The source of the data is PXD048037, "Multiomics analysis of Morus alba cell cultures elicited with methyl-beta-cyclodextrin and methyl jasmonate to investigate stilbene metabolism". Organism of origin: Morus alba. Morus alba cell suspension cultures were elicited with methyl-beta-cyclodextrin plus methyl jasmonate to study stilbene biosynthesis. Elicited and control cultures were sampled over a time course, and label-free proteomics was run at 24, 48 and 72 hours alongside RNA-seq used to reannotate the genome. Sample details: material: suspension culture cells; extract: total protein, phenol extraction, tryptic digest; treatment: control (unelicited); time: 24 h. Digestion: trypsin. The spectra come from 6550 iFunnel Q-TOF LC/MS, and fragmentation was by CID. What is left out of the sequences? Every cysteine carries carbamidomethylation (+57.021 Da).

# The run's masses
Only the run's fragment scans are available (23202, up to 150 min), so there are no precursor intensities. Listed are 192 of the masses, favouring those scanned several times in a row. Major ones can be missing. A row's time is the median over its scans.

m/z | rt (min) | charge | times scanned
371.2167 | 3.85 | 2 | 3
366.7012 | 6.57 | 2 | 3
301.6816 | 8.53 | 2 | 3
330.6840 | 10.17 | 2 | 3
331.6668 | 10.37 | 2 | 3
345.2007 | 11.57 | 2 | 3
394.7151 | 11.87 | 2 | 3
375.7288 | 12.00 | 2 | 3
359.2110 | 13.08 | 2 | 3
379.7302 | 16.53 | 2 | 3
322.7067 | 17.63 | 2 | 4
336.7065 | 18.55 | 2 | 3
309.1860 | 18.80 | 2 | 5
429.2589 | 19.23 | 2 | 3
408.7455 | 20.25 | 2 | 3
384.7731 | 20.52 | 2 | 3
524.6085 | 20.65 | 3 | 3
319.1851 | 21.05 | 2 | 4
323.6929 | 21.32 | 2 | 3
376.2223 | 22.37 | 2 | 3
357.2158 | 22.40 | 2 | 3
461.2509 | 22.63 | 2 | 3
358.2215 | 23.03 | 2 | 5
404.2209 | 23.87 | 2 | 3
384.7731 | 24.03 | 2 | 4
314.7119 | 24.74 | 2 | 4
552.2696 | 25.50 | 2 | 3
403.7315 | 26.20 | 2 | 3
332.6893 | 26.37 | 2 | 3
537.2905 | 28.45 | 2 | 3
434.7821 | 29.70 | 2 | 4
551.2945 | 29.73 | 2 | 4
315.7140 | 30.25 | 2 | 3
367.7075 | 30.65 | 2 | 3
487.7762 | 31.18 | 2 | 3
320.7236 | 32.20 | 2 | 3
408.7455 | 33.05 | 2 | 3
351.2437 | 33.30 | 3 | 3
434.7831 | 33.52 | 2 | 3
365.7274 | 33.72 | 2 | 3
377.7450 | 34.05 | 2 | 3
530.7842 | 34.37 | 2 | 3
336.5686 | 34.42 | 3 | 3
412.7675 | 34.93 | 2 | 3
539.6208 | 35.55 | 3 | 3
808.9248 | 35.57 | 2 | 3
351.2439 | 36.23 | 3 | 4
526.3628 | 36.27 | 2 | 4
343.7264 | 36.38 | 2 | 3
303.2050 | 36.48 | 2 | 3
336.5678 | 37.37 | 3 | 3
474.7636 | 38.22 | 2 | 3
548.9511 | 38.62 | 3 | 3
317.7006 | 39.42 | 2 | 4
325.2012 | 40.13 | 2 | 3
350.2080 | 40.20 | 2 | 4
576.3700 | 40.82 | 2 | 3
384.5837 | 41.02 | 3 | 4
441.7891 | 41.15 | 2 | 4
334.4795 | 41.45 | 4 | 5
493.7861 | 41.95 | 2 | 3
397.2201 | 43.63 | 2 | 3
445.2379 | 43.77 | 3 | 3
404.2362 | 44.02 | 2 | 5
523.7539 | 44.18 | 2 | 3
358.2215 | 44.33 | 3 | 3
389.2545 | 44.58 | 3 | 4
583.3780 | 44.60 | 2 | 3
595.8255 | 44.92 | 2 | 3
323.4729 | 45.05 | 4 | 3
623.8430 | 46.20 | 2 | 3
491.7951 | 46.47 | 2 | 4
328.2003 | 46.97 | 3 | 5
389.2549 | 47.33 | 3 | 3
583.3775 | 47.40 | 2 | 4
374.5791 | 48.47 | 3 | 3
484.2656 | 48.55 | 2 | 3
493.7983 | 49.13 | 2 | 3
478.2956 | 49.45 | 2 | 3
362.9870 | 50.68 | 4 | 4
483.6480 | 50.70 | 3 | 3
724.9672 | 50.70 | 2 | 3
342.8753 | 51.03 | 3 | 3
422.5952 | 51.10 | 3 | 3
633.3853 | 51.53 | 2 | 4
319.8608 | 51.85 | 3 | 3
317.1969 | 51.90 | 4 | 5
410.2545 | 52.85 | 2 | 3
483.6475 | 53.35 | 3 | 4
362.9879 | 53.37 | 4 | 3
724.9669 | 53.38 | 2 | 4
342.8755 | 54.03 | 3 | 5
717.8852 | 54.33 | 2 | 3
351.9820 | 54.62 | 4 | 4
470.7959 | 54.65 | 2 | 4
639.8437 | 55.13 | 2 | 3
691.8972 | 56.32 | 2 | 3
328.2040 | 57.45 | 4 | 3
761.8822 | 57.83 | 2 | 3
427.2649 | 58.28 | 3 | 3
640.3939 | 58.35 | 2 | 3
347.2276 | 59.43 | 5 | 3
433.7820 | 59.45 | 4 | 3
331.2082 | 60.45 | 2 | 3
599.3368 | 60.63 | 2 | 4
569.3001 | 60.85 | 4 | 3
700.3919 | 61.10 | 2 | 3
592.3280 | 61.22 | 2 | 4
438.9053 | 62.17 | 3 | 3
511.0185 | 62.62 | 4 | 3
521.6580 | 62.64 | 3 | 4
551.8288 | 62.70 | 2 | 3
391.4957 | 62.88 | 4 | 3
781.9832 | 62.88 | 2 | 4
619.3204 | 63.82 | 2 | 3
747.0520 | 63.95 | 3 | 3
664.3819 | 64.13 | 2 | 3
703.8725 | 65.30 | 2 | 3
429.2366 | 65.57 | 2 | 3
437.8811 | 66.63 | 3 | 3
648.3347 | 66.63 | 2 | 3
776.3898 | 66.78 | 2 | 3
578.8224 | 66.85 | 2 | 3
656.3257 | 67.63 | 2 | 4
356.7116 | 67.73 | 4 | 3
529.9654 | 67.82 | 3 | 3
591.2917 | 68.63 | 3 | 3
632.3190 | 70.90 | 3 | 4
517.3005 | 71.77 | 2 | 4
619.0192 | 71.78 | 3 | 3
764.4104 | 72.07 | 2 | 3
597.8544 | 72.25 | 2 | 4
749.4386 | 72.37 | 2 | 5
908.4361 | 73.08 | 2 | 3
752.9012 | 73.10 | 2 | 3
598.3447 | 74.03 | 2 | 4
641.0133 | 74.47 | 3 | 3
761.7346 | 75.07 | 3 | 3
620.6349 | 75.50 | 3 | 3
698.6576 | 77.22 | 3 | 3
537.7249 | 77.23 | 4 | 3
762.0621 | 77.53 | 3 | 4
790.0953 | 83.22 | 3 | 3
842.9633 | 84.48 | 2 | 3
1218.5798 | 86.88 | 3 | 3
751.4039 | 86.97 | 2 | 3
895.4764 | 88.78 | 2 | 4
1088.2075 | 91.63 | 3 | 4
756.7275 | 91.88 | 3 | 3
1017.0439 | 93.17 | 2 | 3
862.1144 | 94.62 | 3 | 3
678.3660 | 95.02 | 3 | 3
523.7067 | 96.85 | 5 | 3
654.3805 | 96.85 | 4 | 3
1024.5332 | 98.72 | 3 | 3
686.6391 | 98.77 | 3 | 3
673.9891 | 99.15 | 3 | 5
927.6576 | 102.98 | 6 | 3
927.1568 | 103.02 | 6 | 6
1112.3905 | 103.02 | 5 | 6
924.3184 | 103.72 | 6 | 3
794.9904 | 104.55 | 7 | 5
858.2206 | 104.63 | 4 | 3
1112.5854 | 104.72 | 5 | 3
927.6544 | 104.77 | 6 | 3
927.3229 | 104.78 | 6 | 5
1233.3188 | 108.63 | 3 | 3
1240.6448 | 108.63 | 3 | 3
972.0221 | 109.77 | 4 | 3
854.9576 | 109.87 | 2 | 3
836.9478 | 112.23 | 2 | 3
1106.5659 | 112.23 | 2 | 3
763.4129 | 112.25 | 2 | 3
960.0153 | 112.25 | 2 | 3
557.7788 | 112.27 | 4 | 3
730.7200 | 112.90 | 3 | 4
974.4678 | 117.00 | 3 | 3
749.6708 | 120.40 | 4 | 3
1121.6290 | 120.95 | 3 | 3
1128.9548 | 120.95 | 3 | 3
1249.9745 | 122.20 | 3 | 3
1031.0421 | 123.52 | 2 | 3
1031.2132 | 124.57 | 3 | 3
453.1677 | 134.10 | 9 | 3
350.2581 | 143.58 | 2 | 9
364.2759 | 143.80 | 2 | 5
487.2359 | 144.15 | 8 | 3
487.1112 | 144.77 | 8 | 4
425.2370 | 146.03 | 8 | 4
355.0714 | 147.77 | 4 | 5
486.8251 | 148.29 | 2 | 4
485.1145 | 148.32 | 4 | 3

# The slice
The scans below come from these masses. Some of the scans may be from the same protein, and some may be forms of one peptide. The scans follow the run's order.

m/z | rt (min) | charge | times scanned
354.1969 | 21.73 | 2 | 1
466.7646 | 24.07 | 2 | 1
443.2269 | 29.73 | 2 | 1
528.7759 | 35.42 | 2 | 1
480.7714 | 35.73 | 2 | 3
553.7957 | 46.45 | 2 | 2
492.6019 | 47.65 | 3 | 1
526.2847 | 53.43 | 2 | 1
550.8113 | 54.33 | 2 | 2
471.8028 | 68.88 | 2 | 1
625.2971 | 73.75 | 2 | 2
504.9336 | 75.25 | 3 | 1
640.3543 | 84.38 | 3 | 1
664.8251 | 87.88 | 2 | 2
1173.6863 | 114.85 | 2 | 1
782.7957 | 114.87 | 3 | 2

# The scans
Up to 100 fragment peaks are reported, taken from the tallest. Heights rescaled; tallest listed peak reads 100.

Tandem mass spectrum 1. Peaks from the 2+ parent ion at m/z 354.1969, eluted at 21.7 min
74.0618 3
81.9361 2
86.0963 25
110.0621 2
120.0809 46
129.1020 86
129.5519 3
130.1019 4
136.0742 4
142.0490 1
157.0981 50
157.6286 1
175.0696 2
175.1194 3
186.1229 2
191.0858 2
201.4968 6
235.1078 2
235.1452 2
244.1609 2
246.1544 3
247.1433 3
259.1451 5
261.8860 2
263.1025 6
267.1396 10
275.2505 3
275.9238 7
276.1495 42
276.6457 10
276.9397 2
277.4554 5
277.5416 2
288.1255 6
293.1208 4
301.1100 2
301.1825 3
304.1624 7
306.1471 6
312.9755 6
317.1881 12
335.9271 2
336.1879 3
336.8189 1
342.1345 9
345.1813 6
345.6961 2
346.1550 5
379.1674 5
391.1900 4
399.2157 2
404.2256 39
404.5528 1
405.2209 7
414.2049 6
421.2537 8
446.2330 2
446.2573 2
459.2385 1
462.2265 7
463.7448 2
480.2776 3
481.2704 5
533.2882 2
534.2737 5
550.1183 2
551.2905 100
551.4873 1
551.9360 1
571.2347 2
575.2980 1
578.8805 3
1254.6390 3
Best candidate: GVFSAAR
Certainty: high
Could also be: none
Protein: Sulfurtransferase (L484_003021, W9R534, Morus notabilis)
Annotated peaks: F immonium at 120.08, a2 at 129.10, b2 at 157.10, y1 at 175.12, internal FS at 235.11, y2 at 246.15, internal VF at 247.14, y5-H2O^2+ at 267.14, y5^2+ at 276.15, b3 at 304.16, y3 at 317.19, precursor-H2O^2+ at 345.18, b4 at 391.19, y4 at 404.23, b5 at 462.23, y5-H2O at 533.29, y5-NH3 at 534.27, y5 at 551.29

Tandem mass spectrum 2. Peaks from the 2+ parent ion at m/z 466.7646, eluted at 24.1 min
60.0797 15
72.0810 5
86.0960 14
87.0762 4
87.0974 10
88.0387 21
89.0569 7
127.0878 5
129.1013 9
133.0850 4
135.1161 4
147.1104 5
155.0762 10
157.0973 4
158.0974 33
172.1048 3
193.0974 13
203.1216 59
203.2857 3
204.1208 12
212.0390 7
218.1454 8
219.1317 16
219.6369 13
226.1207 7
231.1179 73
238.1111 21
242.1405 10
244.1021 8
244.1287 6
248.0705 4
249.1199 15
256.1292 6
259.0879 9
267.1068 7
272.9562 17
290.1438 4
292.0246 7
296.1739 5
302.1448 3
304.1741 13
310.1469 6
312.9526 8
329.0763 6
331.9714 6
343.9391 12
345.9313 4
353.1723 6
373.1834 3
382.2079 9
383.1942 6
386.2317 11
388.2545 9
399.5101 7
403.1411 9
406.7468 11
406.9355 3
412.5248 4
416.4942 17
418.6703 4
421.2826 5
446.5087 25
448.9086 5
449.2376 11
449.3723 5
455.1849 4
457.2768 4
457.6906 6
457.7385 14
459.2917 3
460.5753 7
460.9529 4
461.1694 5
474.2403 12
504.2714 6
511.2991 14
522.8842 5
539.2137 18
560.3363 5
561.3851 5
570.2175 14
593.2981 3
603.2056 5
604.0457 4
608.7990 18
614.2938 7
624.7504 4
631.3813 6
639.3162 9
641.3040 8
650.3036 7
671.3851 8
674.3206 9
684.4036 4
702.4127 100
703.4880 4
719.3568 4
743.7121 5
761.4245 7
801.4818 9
Best candidate: MVAATAAVAK
Certainty: very high
Could also be: none
Protein: DUF7725 domain-containing protein (L484_002581, W9QXQ0, Morus notabilis)
Annotated peaks: V immonium at 72.08, y1-H2O at 129.10, y1 at 147.11, a2 at 203.12, b2 at 231.12, internal AAT at 244.13, b4 at 373.18, y4 at 388.25, y5 at 459.29, b5 at 474.24, y6 at 560.34, y7 at 631.38, y8-H2O at 684.40, y8 at 702.41, y9 at 801.48

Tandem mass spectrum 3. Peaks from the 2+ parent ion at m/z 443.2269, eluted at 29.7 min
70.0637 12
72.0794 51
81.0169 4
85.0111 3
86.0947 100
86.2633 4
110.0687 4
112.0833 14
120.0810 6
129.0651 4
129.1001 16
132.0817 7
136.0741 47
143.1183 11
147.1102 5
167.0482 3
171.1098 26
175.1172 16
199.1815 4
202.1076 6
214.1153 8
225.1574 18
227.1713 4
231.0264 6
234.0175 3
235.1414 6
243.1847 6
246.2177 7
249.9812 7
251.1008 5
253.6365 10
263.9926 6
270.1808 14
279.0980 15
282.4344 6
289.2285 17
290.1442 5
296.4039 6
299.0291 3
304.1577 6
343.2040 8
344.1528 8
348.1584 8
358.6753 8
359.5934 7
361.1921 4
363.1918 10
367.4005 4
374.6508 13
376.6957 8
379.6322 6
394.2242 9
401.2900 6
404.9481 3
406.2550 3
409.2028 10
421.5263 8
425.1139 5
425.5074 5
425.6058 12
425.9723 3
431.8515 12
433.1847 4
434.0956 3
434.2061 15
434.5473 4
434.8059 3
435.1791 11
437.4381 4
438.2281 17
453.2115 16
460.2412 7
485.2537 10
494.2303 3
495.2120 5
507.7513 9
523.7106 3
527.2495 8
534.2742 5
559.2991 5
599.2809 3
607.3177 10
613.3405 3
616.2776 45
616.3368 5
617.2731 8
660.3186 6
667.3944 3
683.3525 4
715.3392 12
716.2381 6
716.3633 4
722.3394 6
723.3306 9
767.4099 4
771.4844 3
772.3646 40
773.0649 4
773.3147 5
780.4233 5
Best candidate: IGVYYDR
Certainty: very high
Could also be: none
Protein: Late embryogenesis abundant protein LEA-2 subgroup domain-containing protein (L484_018829, W9SE39, Morus notabilis)
Annotated peaks: V immonium at 72.08, L/I immonium at 86.09, Y immonium at 136.07, a2 at 143.12, b2 at 171.11, y1 at 175.12, b3 at 270.18, y2 at 290.14, y3 at 453.21, y4 at 616.28, y5 at 715.34, y6 at 772.36

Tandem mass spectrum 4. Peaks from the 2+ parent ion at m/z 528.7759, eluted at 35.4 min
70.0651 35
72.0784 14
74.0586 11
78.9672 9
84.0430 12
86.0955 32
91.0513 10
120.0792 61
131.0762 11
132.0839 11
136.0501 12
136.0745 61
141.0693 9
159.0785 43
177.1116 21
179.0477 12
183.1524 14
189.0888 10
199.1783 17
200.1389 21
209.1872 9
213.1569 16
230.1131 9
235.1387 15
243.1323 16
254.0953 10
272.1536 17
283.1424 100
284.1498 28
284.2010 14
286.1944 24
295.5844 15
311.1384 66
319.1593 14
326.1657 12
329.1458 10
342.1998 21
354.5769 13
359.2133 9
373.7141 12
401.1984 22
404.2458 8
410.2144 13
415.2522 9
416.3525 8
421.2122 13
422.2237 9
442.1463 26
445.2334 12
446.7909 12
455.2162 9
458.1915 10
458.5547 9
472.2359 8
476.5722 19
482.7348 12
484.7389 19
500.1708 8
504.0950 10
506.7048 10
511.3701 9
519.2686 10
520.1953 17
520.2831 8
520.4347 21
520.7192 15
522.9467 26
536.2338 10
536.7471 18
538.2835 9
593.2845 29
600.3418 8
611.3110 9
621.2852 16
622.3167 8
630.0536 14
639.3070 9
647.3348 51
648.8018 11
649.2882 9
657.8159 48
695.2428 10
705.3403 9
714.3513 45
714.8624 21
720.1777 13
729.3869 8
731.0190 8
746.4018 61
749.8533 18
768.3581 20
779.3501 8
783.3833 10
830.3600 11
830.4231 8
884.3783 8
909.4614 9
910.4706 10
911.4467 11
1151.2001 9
Best candidate: FYVQTVGDK
Certainty: very high
Could also be: none
Protein: Ribonuclease (L484_011603, W9RKR0, Morus notabilis)
Annotated peaks: V immonium at 72.08, T immonium at 74.06, Q-NH3 immonium at 84.04, F immonium at 120.08, Y immonium at 136.07, a2 at 283.14, b2 at 311.14, y3 at 319.16, y4-NH3 at 401.20, y5 at 519.27, b5 at 639.31, y6 at 647.33, y7-NH3 at 729.39, y7 at 746.40, y8 at 909.46, y8 M+1 at 910.47

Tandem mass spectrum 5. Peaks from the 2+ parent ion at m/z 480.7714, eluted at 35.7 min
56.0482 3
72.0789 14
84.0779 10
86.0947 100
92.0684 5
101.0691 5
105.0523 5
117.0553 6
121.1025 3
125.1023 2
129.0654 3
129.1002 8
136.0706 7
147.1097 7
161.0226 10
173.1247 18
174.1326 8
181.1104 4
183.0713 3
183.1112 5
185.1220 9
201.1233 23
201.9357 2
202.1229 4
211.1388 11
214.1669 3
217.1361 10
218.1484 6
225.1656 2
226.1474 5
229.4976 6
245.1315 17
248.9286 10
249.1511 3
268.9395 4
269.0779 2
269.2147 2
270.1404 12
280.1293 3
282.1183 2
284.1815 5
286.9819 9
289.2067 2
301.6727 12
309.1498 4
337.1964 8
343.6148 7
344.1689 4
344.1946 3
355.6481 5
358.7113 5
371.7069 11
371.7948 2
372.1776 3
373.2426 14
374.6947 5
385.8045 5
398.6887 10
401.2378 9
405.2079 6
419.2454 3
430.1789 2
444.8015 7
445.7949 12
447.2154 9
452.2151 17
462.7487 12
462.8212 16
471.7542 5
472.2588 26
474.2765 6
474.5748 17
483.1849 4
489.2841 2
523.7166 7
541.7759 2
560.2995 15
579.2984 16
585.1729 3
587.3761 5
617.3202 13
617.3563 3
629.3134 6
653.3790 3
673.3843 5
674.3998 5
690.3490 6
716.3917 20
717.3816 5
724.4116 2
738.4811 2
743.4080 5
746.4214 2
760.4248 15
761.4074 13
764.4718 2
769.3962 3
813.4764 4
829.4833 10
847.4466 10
Best candidate: LSSILNDAK
Certainty: very high
Could also be: none
Protein: 26S proteasome non-ATPase regulatory subunit 2 homolog (L484_001328, W9RE24, Morus notabilis)
Annotated peaks: L/I immonium at 86.09, y1-H2O at 129.10, b2-H2O at 183.11, b2 at 201.12, y2 at 218.15, b3-H2O at 270.14, y6^2+ at 337.20, y7-H2O^2+ at 371.71, a4 at 373.24, b4 at 401.24, y4 at 447.22, precursor-NH3^2+ at 472.26, y5 at 560.30, y6 at 673.38, y7 at 760.42, y8 at 847.45

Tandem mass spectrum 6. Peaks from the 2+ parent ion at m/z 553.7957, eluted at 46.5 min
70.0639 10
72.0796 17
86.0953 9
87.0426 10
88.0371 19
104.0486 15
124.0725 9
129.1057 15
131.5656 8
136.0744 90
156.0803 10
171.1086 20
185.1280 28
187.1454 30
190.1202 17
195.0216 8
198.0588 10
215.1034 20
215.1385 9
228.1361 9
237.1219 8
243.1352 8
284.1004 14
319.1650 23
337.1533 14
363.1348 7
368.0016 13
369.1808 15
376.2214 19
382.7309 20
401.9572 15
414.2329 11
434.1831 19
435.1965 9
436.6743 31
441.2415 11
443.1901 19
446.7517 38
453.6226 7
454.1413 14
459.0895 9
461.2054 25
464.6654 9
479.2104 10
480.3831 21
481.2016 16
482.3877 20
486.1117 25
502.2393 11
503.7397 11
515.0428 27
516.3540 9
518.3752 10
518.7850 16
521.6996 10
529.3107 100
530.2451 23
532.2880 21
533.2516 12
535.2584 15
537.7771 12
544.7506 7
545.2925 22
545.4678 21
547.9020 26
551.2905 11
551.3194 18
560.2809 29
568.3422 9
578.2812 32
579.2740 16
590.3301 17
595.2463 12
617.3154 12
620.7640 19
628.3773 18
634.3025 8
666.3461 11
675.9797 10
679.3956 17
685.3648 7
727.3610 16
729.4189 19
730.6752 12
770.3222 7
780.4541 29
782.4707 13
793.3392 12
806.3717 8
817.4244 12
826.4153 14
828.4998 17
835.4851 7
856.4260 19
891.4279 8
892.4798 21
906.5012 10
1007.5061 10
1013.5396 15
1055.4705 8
Best candidate: VDYTVPSIGR
Certainty: very high
Could also be: none
Protein: Ribonuclease (L484_011603, W9RKR0, Morus notabilis)
Annotated peaks: P immonium at 70.06, V immonium at 72.08, L/I immonium at 86.10, Y immonium at 136.07, b2 at 215.10, y8^2+ at 446.75, b4-H2O at 461.21, b4 at 479.21, y5 at 529.31, precursor-NH3^2+ at 545.29, b5-H2O at 560.28, b5 at 578.28, y6 at 628.38, y7 at 729.42, y8 at 892.48, y9 at 1007.51

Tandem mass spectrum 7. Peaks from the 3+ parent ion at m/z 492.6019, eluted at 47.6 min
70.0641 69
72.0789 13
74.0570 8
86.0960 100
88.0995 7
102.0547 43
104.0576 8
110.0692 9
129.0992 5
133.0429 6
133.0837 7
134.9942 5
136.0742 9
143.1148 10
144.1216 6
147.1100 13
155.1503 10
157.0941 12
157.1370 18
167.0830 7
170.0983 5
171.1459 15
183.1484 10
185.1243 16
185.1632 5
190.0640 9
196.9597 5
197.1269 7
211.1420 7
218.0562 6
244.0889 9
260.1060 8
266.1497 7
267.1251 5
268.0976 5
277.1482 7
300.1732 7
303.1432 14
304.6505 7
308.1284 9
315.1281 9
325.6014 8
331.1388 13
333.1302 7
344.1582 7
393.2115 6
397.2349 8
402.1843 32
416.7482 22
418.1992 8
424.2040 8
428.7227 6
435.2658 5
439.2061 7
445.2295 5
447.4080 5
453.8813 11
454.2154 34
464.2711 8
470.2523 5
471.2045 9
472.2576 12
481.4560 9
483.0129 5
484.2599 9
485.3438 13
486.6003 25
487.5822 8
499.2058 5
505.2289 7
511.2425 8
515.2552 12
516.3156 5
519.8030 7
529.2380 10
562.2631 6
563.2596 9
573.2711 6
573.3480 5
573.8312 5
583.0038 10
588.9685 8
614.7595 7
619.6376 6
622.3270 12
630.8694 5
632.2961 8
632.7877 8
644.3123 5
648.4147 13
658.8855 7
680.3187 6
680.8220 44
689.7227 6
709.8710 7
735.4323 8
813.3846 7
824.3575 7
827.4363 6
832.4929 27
Best candidate: CGIAIEPSYPIKK
Certainty: very high
Could also be: none
Protein: Cysteine proteinase RD21a (L484_008884, W9RJD1, Morus notabilis)
Annotated peaks: P immonium at 70.06, L/I immonium at 86.10, E immonium at 102.05, a1 at 133.04, Y immonium at 136.07, y1 at 147.11, a2 at 190.06, b2 at 218.06, a3 at 303.14, b3 at 331.14, b4 at 402.18, y7^2+ at 416.75, y8-H2O^2+ at 472.26, y4 at 485.34, precursor-H2O^3+ at 486.60, b5 at 515.26, b6 at 644.31, y5 at 648.41, y6 at 735.43, y7 at 832.49

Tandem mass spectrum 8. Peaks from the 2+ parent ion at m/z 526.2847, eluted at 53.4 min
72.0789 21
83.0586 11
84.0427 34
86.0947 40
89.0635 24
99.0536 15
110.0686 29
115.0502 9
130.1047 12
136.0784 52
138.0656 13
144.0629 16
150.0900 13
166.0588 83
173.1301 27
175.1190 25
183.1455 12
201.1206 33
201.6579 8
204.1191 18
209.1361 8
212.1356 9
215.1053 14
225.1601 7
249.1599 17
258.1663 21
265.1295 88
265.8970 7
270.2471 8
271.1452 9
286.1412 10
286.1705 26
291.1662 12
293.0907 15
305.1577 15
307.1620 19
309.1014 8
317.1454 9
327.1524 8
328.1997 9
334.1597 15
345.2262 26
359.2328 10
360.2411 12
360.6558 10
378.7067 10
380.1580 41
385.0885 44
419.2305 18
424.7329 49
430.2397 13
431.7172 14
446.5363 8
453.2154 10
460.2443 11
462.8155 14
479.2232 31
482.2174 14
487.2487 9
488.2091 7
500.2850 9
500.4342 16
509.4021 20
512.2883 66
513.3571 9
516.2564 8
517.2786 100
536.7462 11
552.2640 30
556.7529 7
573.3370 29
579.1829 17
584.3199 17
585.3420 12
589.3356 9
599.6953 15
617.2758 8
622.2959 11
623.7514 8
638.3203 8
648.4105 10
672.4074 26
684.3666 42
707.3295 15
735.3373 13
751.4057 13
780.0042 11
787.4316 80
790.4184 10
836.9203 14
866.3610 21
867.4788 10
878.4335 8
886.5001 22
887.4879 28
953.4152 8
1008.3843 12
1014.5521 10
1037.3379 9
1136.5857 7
Best candidate: [+27.9949]-HVDVLDAVR
Certainty: high
Could also be: none
Protein: Uncharacterized RNA-binding protein (L484_018683, W9S9W6, Morus notabilis)
Annotated peaks: V immonium at 72.08, L/I immonium at 86.09, H immonium at 110.07, a1 at 138.07, b1 at 166.06, y1 at 175.12, b2 at 265.13, internal DAV at 286.14, y3-NH3 at 328.20, y3 at 345.23, b3 at 380.16, y4 at 460.24, b4 at 479.22, precursor-H2O^2+ at 517.28, y5 at 573.34, y6 at 672.41, b6 at 707.33, y7 at 787.43, y8 at 886.50

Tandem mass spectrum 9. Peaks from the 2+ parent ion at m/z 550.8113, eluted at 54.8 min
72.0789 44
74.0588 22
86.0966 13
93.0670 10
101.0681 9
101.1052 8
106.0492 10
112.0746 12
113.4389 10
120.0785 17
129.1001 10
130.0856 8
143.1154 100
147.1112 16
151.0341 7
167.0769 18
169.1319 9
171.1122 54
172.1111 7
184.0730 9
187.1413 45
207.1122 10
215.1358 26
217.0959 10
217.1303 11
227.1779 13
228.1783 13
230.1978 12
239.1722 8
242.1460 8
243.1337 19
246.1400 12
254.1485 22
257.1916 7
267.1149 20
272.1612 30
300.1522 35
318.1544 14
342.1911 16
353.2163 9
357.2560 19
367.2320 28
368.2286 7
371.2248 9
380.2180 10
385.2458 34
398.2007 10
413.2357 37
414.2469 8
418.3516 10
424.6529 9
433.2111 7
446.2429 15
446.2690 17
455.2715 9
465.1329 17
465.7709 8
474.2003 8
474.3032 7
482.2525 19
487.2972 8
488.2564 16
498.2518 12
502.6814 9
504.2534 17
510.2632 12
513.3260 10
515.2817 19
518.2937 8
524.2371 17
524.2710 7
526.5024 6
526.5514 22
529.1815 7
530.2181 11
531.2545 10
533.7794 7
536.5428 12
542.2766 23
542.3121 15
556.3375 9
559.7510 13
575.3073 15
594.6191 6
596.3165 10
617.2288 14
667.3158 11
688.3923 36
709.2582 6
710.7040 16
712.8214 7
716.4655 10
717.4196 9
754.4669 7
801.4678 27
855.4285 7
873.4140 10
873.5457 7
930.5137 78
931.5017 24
Best candidate: AVELLEEAVK
Certainty: very high
Could also be: none
Protein: asparagine--tRNA ligase (L484_005478, W9QBZ5, Morus notabilis)
Annotated peaks: V immonium at 72.08, L/I immonium at 86.10, y1-H2O at 129.10, y1-NH3 at 130.09, a2 at 143.12, y1 at 147.11, b2 at 171.11, a3 at 272.16, b3 at 300.15, a4 at 385.25, b4 at 413.24, y4 at 446.27, y5 at 575.31, y6 at 688.39, y7 at 801.47, y8 at 930.51

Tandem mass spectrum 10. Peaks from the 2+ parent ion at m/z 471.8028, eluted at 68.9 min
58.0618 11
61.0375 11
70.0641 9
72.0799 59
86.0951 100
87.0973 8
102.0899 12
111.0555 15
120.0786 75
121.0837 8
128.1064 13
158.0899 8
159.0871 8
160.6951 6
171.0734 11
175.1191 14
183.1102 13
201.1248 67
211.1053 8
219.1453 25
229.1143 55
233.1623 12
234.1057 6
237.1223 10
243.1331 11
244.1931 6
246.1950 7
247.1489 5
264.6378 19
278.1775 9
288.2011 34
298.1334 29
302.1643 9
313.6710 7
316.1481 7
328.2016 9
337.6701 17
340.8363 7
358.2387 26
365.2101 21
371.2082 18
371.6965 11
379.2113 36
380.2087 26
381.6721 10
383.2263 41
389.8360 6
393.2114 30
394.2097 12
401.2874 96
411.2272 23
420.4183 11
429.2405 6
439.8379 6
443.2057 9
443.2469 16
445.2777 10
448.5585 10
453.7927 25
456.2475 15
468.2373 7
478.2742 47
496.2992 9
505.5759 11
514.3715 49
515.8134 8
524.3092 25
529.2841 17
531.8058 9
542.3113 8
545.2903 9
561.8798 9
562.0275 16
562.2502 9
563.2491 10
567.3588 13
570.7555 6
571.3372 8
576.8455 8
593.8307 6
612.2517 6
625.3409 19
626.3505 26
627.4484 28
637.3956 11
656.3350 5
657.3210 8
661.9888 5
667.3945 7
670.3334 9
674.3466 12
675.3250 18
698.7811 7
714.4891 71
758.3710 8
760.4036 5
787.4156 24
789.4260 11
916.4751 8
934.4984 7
Best candidate: EVSLLLIR
Certainty: very high
Could also be: none
Protein: 26S proteasome non-ATPase regulatory subunit 10 (L484_004246, W9RCP0, Morus notabilis)
Annotated peaks: V immonium at 72.08, L/I immonium at 86.10, L/I immonium M+1 at 87.10, y1-NH3 at 158.09, y1 at 175.12, a2 at 201.12, b2-H2O at 211.11, b2 at 229.11, y2 at 288.20, b3 at 316.15, y3 at 401.29, b4-H2O at 411.23, b4 at 429.24, y4 at 514.37, b5-H2O at 524.31, b5 at 542.31, y5 at 627.45, b6-H2O at 637.40, y6 at 714.49

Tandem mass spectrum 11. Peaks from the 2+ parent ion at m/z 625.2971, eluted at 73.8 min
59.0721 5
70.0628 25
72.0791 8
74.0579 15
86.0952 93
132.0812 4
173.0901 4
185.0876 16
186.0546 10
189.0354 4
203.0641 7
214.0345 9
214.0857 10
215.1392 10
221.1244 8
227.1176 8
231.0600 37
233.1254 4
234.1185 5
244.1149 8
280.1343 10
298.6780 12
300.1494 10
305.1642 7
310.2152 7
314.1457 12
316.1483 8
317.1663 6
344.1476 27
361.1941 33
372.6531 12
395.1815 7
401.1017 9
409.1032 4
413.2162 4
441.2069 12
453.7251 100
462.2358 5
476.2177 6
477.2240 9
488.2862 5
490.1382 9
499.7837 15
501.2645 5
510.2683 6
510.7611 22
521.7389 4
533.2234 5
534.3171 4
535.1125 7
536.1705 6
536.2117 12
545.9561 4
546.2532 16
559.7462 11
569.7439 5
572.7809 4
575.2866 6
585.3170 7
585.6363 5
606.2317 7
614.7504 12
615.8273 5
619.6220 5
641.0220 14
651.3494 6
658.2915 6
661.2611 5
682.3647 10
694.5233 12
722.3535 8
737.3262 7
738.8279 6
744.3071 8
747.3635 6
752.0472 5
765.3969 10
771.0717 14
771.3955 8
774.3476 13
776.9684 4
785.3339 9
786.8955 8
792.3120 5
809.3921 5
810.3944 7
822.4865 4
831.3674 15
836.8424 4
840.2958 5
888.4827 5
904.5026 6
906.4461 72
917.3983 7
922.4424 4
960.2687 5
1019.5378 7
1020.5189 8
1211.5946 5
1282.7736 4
Best candidate: DDLPSFVDWR
Certainty: very high
Could also be: none
Protein: Cysteine proteinase RD21a (L484_008884, W9RJD1, Morus notabilis)
Annotated peaks: P immonium at 70.06, V immonium at 72.08, L/I immonium at 86.10, a2 at 203.06, b2 at 231.06, a3 at 316.15, b3 at 344.15, y2 at 361.19, y7^2+ at 453.73, y3 at 476.22, y8-H2O^2+ at 501.26, y8^2+ at 510.27, internal PSFVD at 546.25, y4 at 575.29, y5 at 722.35, y6 at 809.39, y7 at 906.45, y8 at 1019.54

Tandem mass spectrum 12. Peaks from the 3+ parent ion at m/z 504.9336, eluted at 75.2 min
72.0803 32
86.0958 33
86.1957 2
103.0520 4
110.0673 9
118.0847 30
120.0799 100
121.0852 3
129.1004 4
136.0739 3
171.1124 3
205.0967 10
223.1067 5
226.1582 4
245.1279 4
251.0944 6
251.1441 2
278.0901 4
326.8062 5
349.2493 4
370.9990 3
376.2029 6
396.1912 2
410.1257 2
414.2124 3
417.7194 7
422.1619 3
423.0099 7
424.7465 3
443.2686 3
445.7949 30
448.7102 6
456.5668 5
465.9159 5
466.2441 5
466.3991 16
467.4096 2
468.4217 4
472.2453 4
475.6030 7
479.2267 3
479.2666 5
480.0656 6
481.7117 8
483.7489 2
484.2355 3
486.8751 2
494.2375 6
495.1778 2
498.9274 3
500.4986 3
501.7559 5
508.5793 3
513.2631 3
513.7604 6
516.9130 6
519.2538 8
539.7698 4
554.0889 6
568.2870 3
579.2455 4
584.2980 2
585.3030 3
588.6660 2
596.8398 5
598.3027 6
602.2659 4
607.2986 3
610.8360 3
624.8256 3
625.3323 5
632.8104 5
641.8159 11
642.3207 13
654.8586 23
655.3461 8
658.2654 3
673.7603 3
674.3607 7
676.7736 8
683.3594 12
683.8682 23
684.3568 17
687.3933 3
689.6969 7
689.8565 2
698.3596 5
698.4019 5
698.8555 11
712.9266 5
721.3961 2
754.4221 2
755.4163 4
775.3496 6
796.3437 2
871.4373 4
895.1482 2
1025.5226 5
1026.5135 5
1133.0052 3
Best candidate: FGLGLHLYHEDLV
Certainty: very high
Could also be: none
Protein: DNA repair RAD52-like protein (L484_012654, W9SK35, Morus notabilis)
Annotated peaks: V immonium at 72.08, L/I immonium at 86.10, y1 at 118.08, F immonium at 120.08, F immonium M+1 at 121.09, Y immonium at 136.07, internal GL at 171.11, b2 at 205.10, internal HLY at 414.21, precursor-H2O^3+ at 498.93, y8^2+ at 513.26, b10^2+ at 584.30, y10^2+ at 598.30, b11-H2O^2+ at 632.81, b11^2+ at 641.82, b11^2+ M+1 at 642.32, y11^2+ at 654.86, y12-H2O^2+ at 674.36, y12^2+ at 683.36, b12^2+ at 698.36, y6 at 775.35, y8 at 1025.52

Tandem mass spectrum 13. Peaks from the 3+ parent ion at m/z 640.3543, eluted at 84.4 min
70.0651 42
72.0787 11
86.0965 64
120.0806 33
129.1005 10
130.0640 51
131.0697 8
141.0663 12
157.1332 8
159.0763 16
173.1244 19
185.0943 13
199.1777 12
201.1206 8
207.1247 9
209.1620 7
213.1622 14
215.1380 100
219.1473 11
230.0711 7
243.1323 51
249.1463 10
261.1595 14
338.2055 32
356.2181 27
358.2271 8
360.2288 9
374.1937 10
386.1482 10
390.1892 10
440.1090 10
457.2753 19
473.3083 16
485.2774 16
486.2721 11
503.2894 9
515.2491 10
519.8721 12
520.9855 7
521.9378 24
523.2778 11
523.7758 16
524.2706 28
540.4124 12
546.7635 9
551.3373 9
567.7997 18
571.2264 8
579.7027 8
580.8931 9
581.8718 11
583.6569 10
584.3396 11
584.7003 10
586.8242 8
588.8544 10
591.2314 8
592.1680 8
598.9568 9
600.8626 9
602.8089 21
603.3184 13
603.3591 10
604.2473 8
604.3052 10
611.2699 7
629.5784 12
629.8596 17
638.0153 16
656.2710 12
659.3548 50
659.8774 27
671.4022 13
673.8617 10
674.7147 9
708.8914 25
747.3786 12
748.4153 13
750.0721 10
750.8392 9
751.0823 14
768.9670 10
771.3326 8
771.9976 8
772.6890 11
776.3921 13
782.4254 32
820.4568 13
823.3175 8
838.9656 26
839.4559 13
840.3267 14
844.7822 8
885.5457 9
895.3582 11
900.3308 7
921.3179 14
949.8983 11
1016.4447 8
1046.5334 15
Best candidate: ELLFVLASPEFEAPTKK
Certainty: very high
Could also be: none
Protein: Homoserine kinase (L484_013723, W9QLK0, Morus notabilis)
Annotated peaks: P immonium at 70.07, V immonium at 72.08, L/I immonium at 86.10, F immonium at 120.08, y1-H2O at 129.10, a2 at 215.14, b2 at 243.13, b3-H2O at 338.21, b3 at 356.22, internal LFV at 360.23, y4 at 473.31, b4-H2O at 485.28, b4 at 503.29, y9^2+ at 523.78, b5-H2O at 584.34, y11^2+ at 602.81, y12^2+ at 659.35, y13^2+ at 708.89, y14^2+ at 782.43, y7 at 820.46, y15^2+ at 838.97

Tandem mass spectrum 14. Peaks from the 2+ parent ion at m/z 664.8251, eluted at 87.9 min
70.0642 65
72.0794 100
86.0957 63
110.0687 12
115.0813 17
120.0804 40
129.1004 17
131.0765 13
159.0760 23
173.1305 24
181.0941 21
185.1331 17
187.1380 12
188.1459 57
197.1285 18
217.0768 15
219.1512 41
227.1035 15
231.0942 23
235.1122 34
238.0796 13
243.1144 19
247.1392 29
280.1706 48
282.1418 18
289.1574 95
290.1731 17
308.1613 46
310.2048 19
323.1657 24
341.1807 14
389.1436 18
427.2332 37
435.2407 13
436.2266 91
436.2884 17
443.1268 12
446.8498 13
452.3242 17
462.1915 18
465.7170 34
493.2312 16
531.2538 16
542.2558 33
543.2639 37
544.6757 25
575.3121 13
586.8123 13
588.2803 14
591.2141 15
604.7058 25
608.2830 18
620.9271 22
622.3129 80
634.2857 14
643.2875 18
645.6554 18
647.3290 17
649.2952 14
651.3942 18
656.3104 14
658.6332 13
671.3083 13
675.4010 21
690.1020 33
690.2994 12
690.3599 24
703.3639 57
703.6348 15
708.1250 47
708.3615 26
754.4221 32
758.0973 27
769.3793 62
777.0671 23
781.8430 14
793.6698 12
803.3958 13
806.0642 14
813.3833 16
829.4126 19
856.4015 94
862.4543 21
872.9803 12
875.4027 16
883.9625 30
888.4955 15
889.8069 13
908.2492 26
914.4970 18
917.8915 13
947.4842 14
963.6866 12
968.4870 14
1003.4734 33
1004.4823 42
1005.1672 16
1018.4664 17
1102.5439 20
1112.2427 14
Best candidate: EPVFSFWFNR
Certainty: moderate
Could also be: none
Annotated peaks: P immonium at 70.06, V immonium at 72.08, F immonium at 120.08, b2 at 227.10, y2 at 289.16, b3-H2O at 308.16, y3 at 436.23, y7-H2O^2+ at 493.23, b5-H2O at 542.26, y8-NH3^2+ at 543.26, y4 at 622.31, precursor-NH3^2+ at 656.31, y5 at 769.38, y6 at 856.40, b7-H2O at 875.40, y7 at 1003.47, y8 at 1102.54

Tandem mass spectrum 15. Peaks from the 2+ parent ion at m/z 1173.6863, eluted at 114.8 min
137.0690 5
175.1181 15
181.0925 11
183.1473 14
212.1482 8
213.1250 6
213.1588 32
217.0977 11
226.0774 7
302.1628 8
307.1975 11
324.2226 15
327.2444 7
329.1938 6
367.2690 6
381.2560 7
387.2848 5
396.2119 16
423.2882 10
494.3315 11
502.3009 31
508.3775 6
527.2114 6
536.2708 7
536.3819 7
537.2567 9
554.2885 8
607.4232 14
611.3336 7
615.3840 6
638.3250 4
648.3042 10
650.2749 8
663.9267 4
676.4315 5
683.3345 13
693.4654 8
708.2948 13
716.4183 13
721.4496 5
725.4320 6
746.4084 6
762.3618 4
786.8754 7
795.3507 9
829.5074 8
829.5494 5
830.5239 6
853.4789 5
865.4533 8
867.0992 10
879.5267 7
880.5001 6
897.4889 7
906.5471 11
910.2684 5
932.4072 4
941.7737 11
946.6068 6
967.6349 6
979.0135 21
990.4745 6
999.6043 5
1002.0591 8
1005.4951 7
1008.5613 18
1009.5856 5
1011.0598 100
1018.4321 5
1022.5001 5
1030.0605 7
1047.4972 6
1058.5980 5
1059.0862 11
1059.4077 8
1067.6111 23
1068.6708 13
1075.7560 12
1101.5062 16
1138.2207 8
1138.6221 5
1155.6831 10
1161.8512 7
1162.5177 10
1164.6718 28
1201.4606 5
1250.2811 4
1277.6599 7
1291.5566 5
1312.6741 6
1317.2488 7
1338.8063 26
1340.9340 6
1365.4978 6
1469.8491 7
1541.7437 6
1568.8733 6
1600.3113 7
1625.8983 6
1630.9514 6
Best candidate: VLLPIANGTEPIEAVITIDVLR
Certainty: very high
Could also be: none
Protein: DJ-1/PfpI domain-containing protein (L484_018673, W9S9W0, Morus notabilis)
Annotated peaks: y1 at 175.12, b2 at 213.16, b4 at 423.29, y4 at 502.30, b5 at 536.38, internal PIANGT at 554.29, b6 at 607.42, y5 at 615.38, a7 at 693.47, y6 at 716.42, b7 at 721.45, y13-H2O^2+ at 725.43, y7 at 829.51, b9 at 879.53, y17-NH3^2+ at 897.49, y9 at 999.60, y19-H2O^2+ at 1002.06, b10 at 1008.56, y19^2+ at 1011.06, y20-H2O^2+ at 1058.60, y20-NH3^2+ at 1059.09, y20^2+ at 1067.61, precursor-H2O^2+ at 1164.67, y12 at 1338.81, y14 at 1568.87, y15 at 1625.90, b16 at 1630.95

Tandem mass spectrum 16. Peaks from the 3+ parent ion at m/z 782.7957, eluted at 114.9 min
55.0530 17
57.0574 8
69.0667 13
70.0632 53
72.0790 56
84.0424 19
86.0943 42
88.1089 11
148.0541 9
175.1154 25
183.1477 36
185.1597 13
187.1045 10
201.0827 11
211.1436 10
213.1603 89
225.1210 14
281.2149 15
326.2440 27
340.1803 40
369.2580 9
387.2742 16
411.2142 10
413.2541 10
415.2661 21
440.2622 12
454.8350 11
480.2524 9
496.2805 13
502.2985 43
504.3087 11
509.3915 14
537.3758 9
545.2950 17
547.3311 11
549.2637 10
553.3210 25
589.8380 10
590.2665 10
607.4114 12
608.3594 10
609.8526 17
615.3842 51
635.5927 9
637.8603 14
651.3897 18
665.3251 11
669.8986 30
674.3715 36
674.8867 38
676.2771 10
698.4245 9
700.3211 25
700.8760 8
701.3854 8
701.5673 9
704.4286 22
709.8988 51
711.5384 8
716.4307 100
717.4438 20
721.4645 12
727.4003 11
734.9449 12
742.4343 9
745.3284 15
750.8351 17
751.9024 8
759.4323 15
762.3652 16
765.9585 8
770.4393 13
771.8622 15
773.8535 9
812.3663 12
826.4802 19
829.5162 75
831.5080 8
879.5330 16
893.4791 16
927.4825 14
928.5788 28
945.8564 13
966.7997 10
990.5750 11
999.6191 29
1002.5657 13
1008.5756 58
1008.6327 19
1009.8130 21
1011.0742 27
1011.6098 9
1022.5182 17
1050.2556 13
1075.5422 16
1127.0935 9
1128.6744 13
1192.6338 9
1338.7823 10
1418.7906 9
Same neutral mass as scan 15, in a different charge state and at about the same time. Recurring here: scan 15's b10, y4, y5, y6, y7, y9, y12 and y19^2+.
Best candidate: VLLPIANGTEPIEAVITIDVLR
Certainty: very high
Could also be: none
Protein: DJ-1/PfpI domain-containing protein (L484_018673, W9S9W0, Morus notabilis)
Annotated peaks: P immonium at 70.06, V immonium at 72.08, L/I immonium at 86.09, internal LP-CO at 183.15, internal LP at 211.14, b2 at 213.16, b3 at 326.24, y3 at 387.27, y7^2+ at 415.27, y4 at 502.30, b6 at 607.41, y5 at 615.38, y12^2+ at 669.90, y6-H2O at 698.42, b7-NH3 at 704.43, y6 at 716.43, b7 at 721.46, y7 at 829.52, b9 at 879.53, y8 at 928.58, b10-H2O at 990.58, y9 at 999.62, y19-NH3^2+ at 1002.57, b10 at 1008.58, y19^2+ at 1011.07, y10 at 1128.67, y12 at 1338.78, b14 at 1418.79

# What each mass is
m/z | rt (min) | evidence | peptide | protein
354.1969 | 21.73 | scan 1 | GVFSAAR | Sulfurtransferase (W9R534)
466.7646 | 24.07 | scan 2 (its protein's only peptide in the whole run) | MVAATAAVAK | DUF7725 domain-containing protein (W9QXQ0) (rests on one peptide)
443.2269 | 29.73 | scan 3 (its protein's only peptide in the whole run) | IGVYYDR | Late embryogenesis abundant protein LEA-2 subgroup domain-containing protein (W9SE39) (rests on one peptide)
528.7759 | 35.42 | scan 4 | FYVQTVGDK | Ribonuclease (W9RKR0)
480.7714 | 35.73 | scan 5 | LSSILNDAK | 26S proteasome non-ATPase regulatory subunit 2 homolog (W9RE24)
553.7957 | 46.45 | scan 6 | VDYTVPSIGR | Ribonuclease (W9RKR0)
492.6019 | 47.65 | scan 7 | CGIAIEPSYPIKK | Cysteine proteinase RD21a (W9RJD1)
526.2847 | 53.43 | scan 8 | [+27.9949]-HVDVLDAVR | Uncharacterized RNA-binding protein (W9S9W6)
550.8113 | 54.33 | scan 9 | AVELLEEAVK | asparagine--tRNA ligase (W9QBZ5)
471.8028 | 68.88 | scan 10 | EVSLLLIR | 26S proteasome non-ATPase regulatory subunit 10 (W9RCP0)
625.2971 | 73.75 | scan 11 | DDLPSFVDWR | Cysteine proteinase RD21a (W9RJD1)
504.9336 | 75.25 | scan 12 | FGLGLHLYHEDLV | DNA repair RAD52-like protein (W9SK35)
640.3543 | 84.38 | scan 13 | ELLFVLASPEFEAPTKK | Homoserine kinase (W9QLK0)
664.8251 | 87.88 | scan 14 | EPVFSFWFNR (uncertain) | -
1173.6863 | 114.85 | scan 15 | VLLPIANGTEPIEAVITIDVLR | DJ-1/PfpI domain-containing protein (W9S9W0)
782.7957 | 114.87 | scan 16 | VLLPIANGTEPIEAVITIDVLR | DJ-1/PfpI domain-containing protein (W9S9W0)

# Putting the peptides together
- Scans 4 and 6: 2 peptides of Ribonuclease (L484_011603, W9RKR0, Morus notabilis). These scans cover residues 87-96 and 745-753 of its 986 residues.
- Scans 7 and 11: 2 peptides of Cysteine proteinase RD21a (L484_008884, W9RJD1, Morus notabilis). These scans cover residues 132-141 and 340-352 of its 463 residues.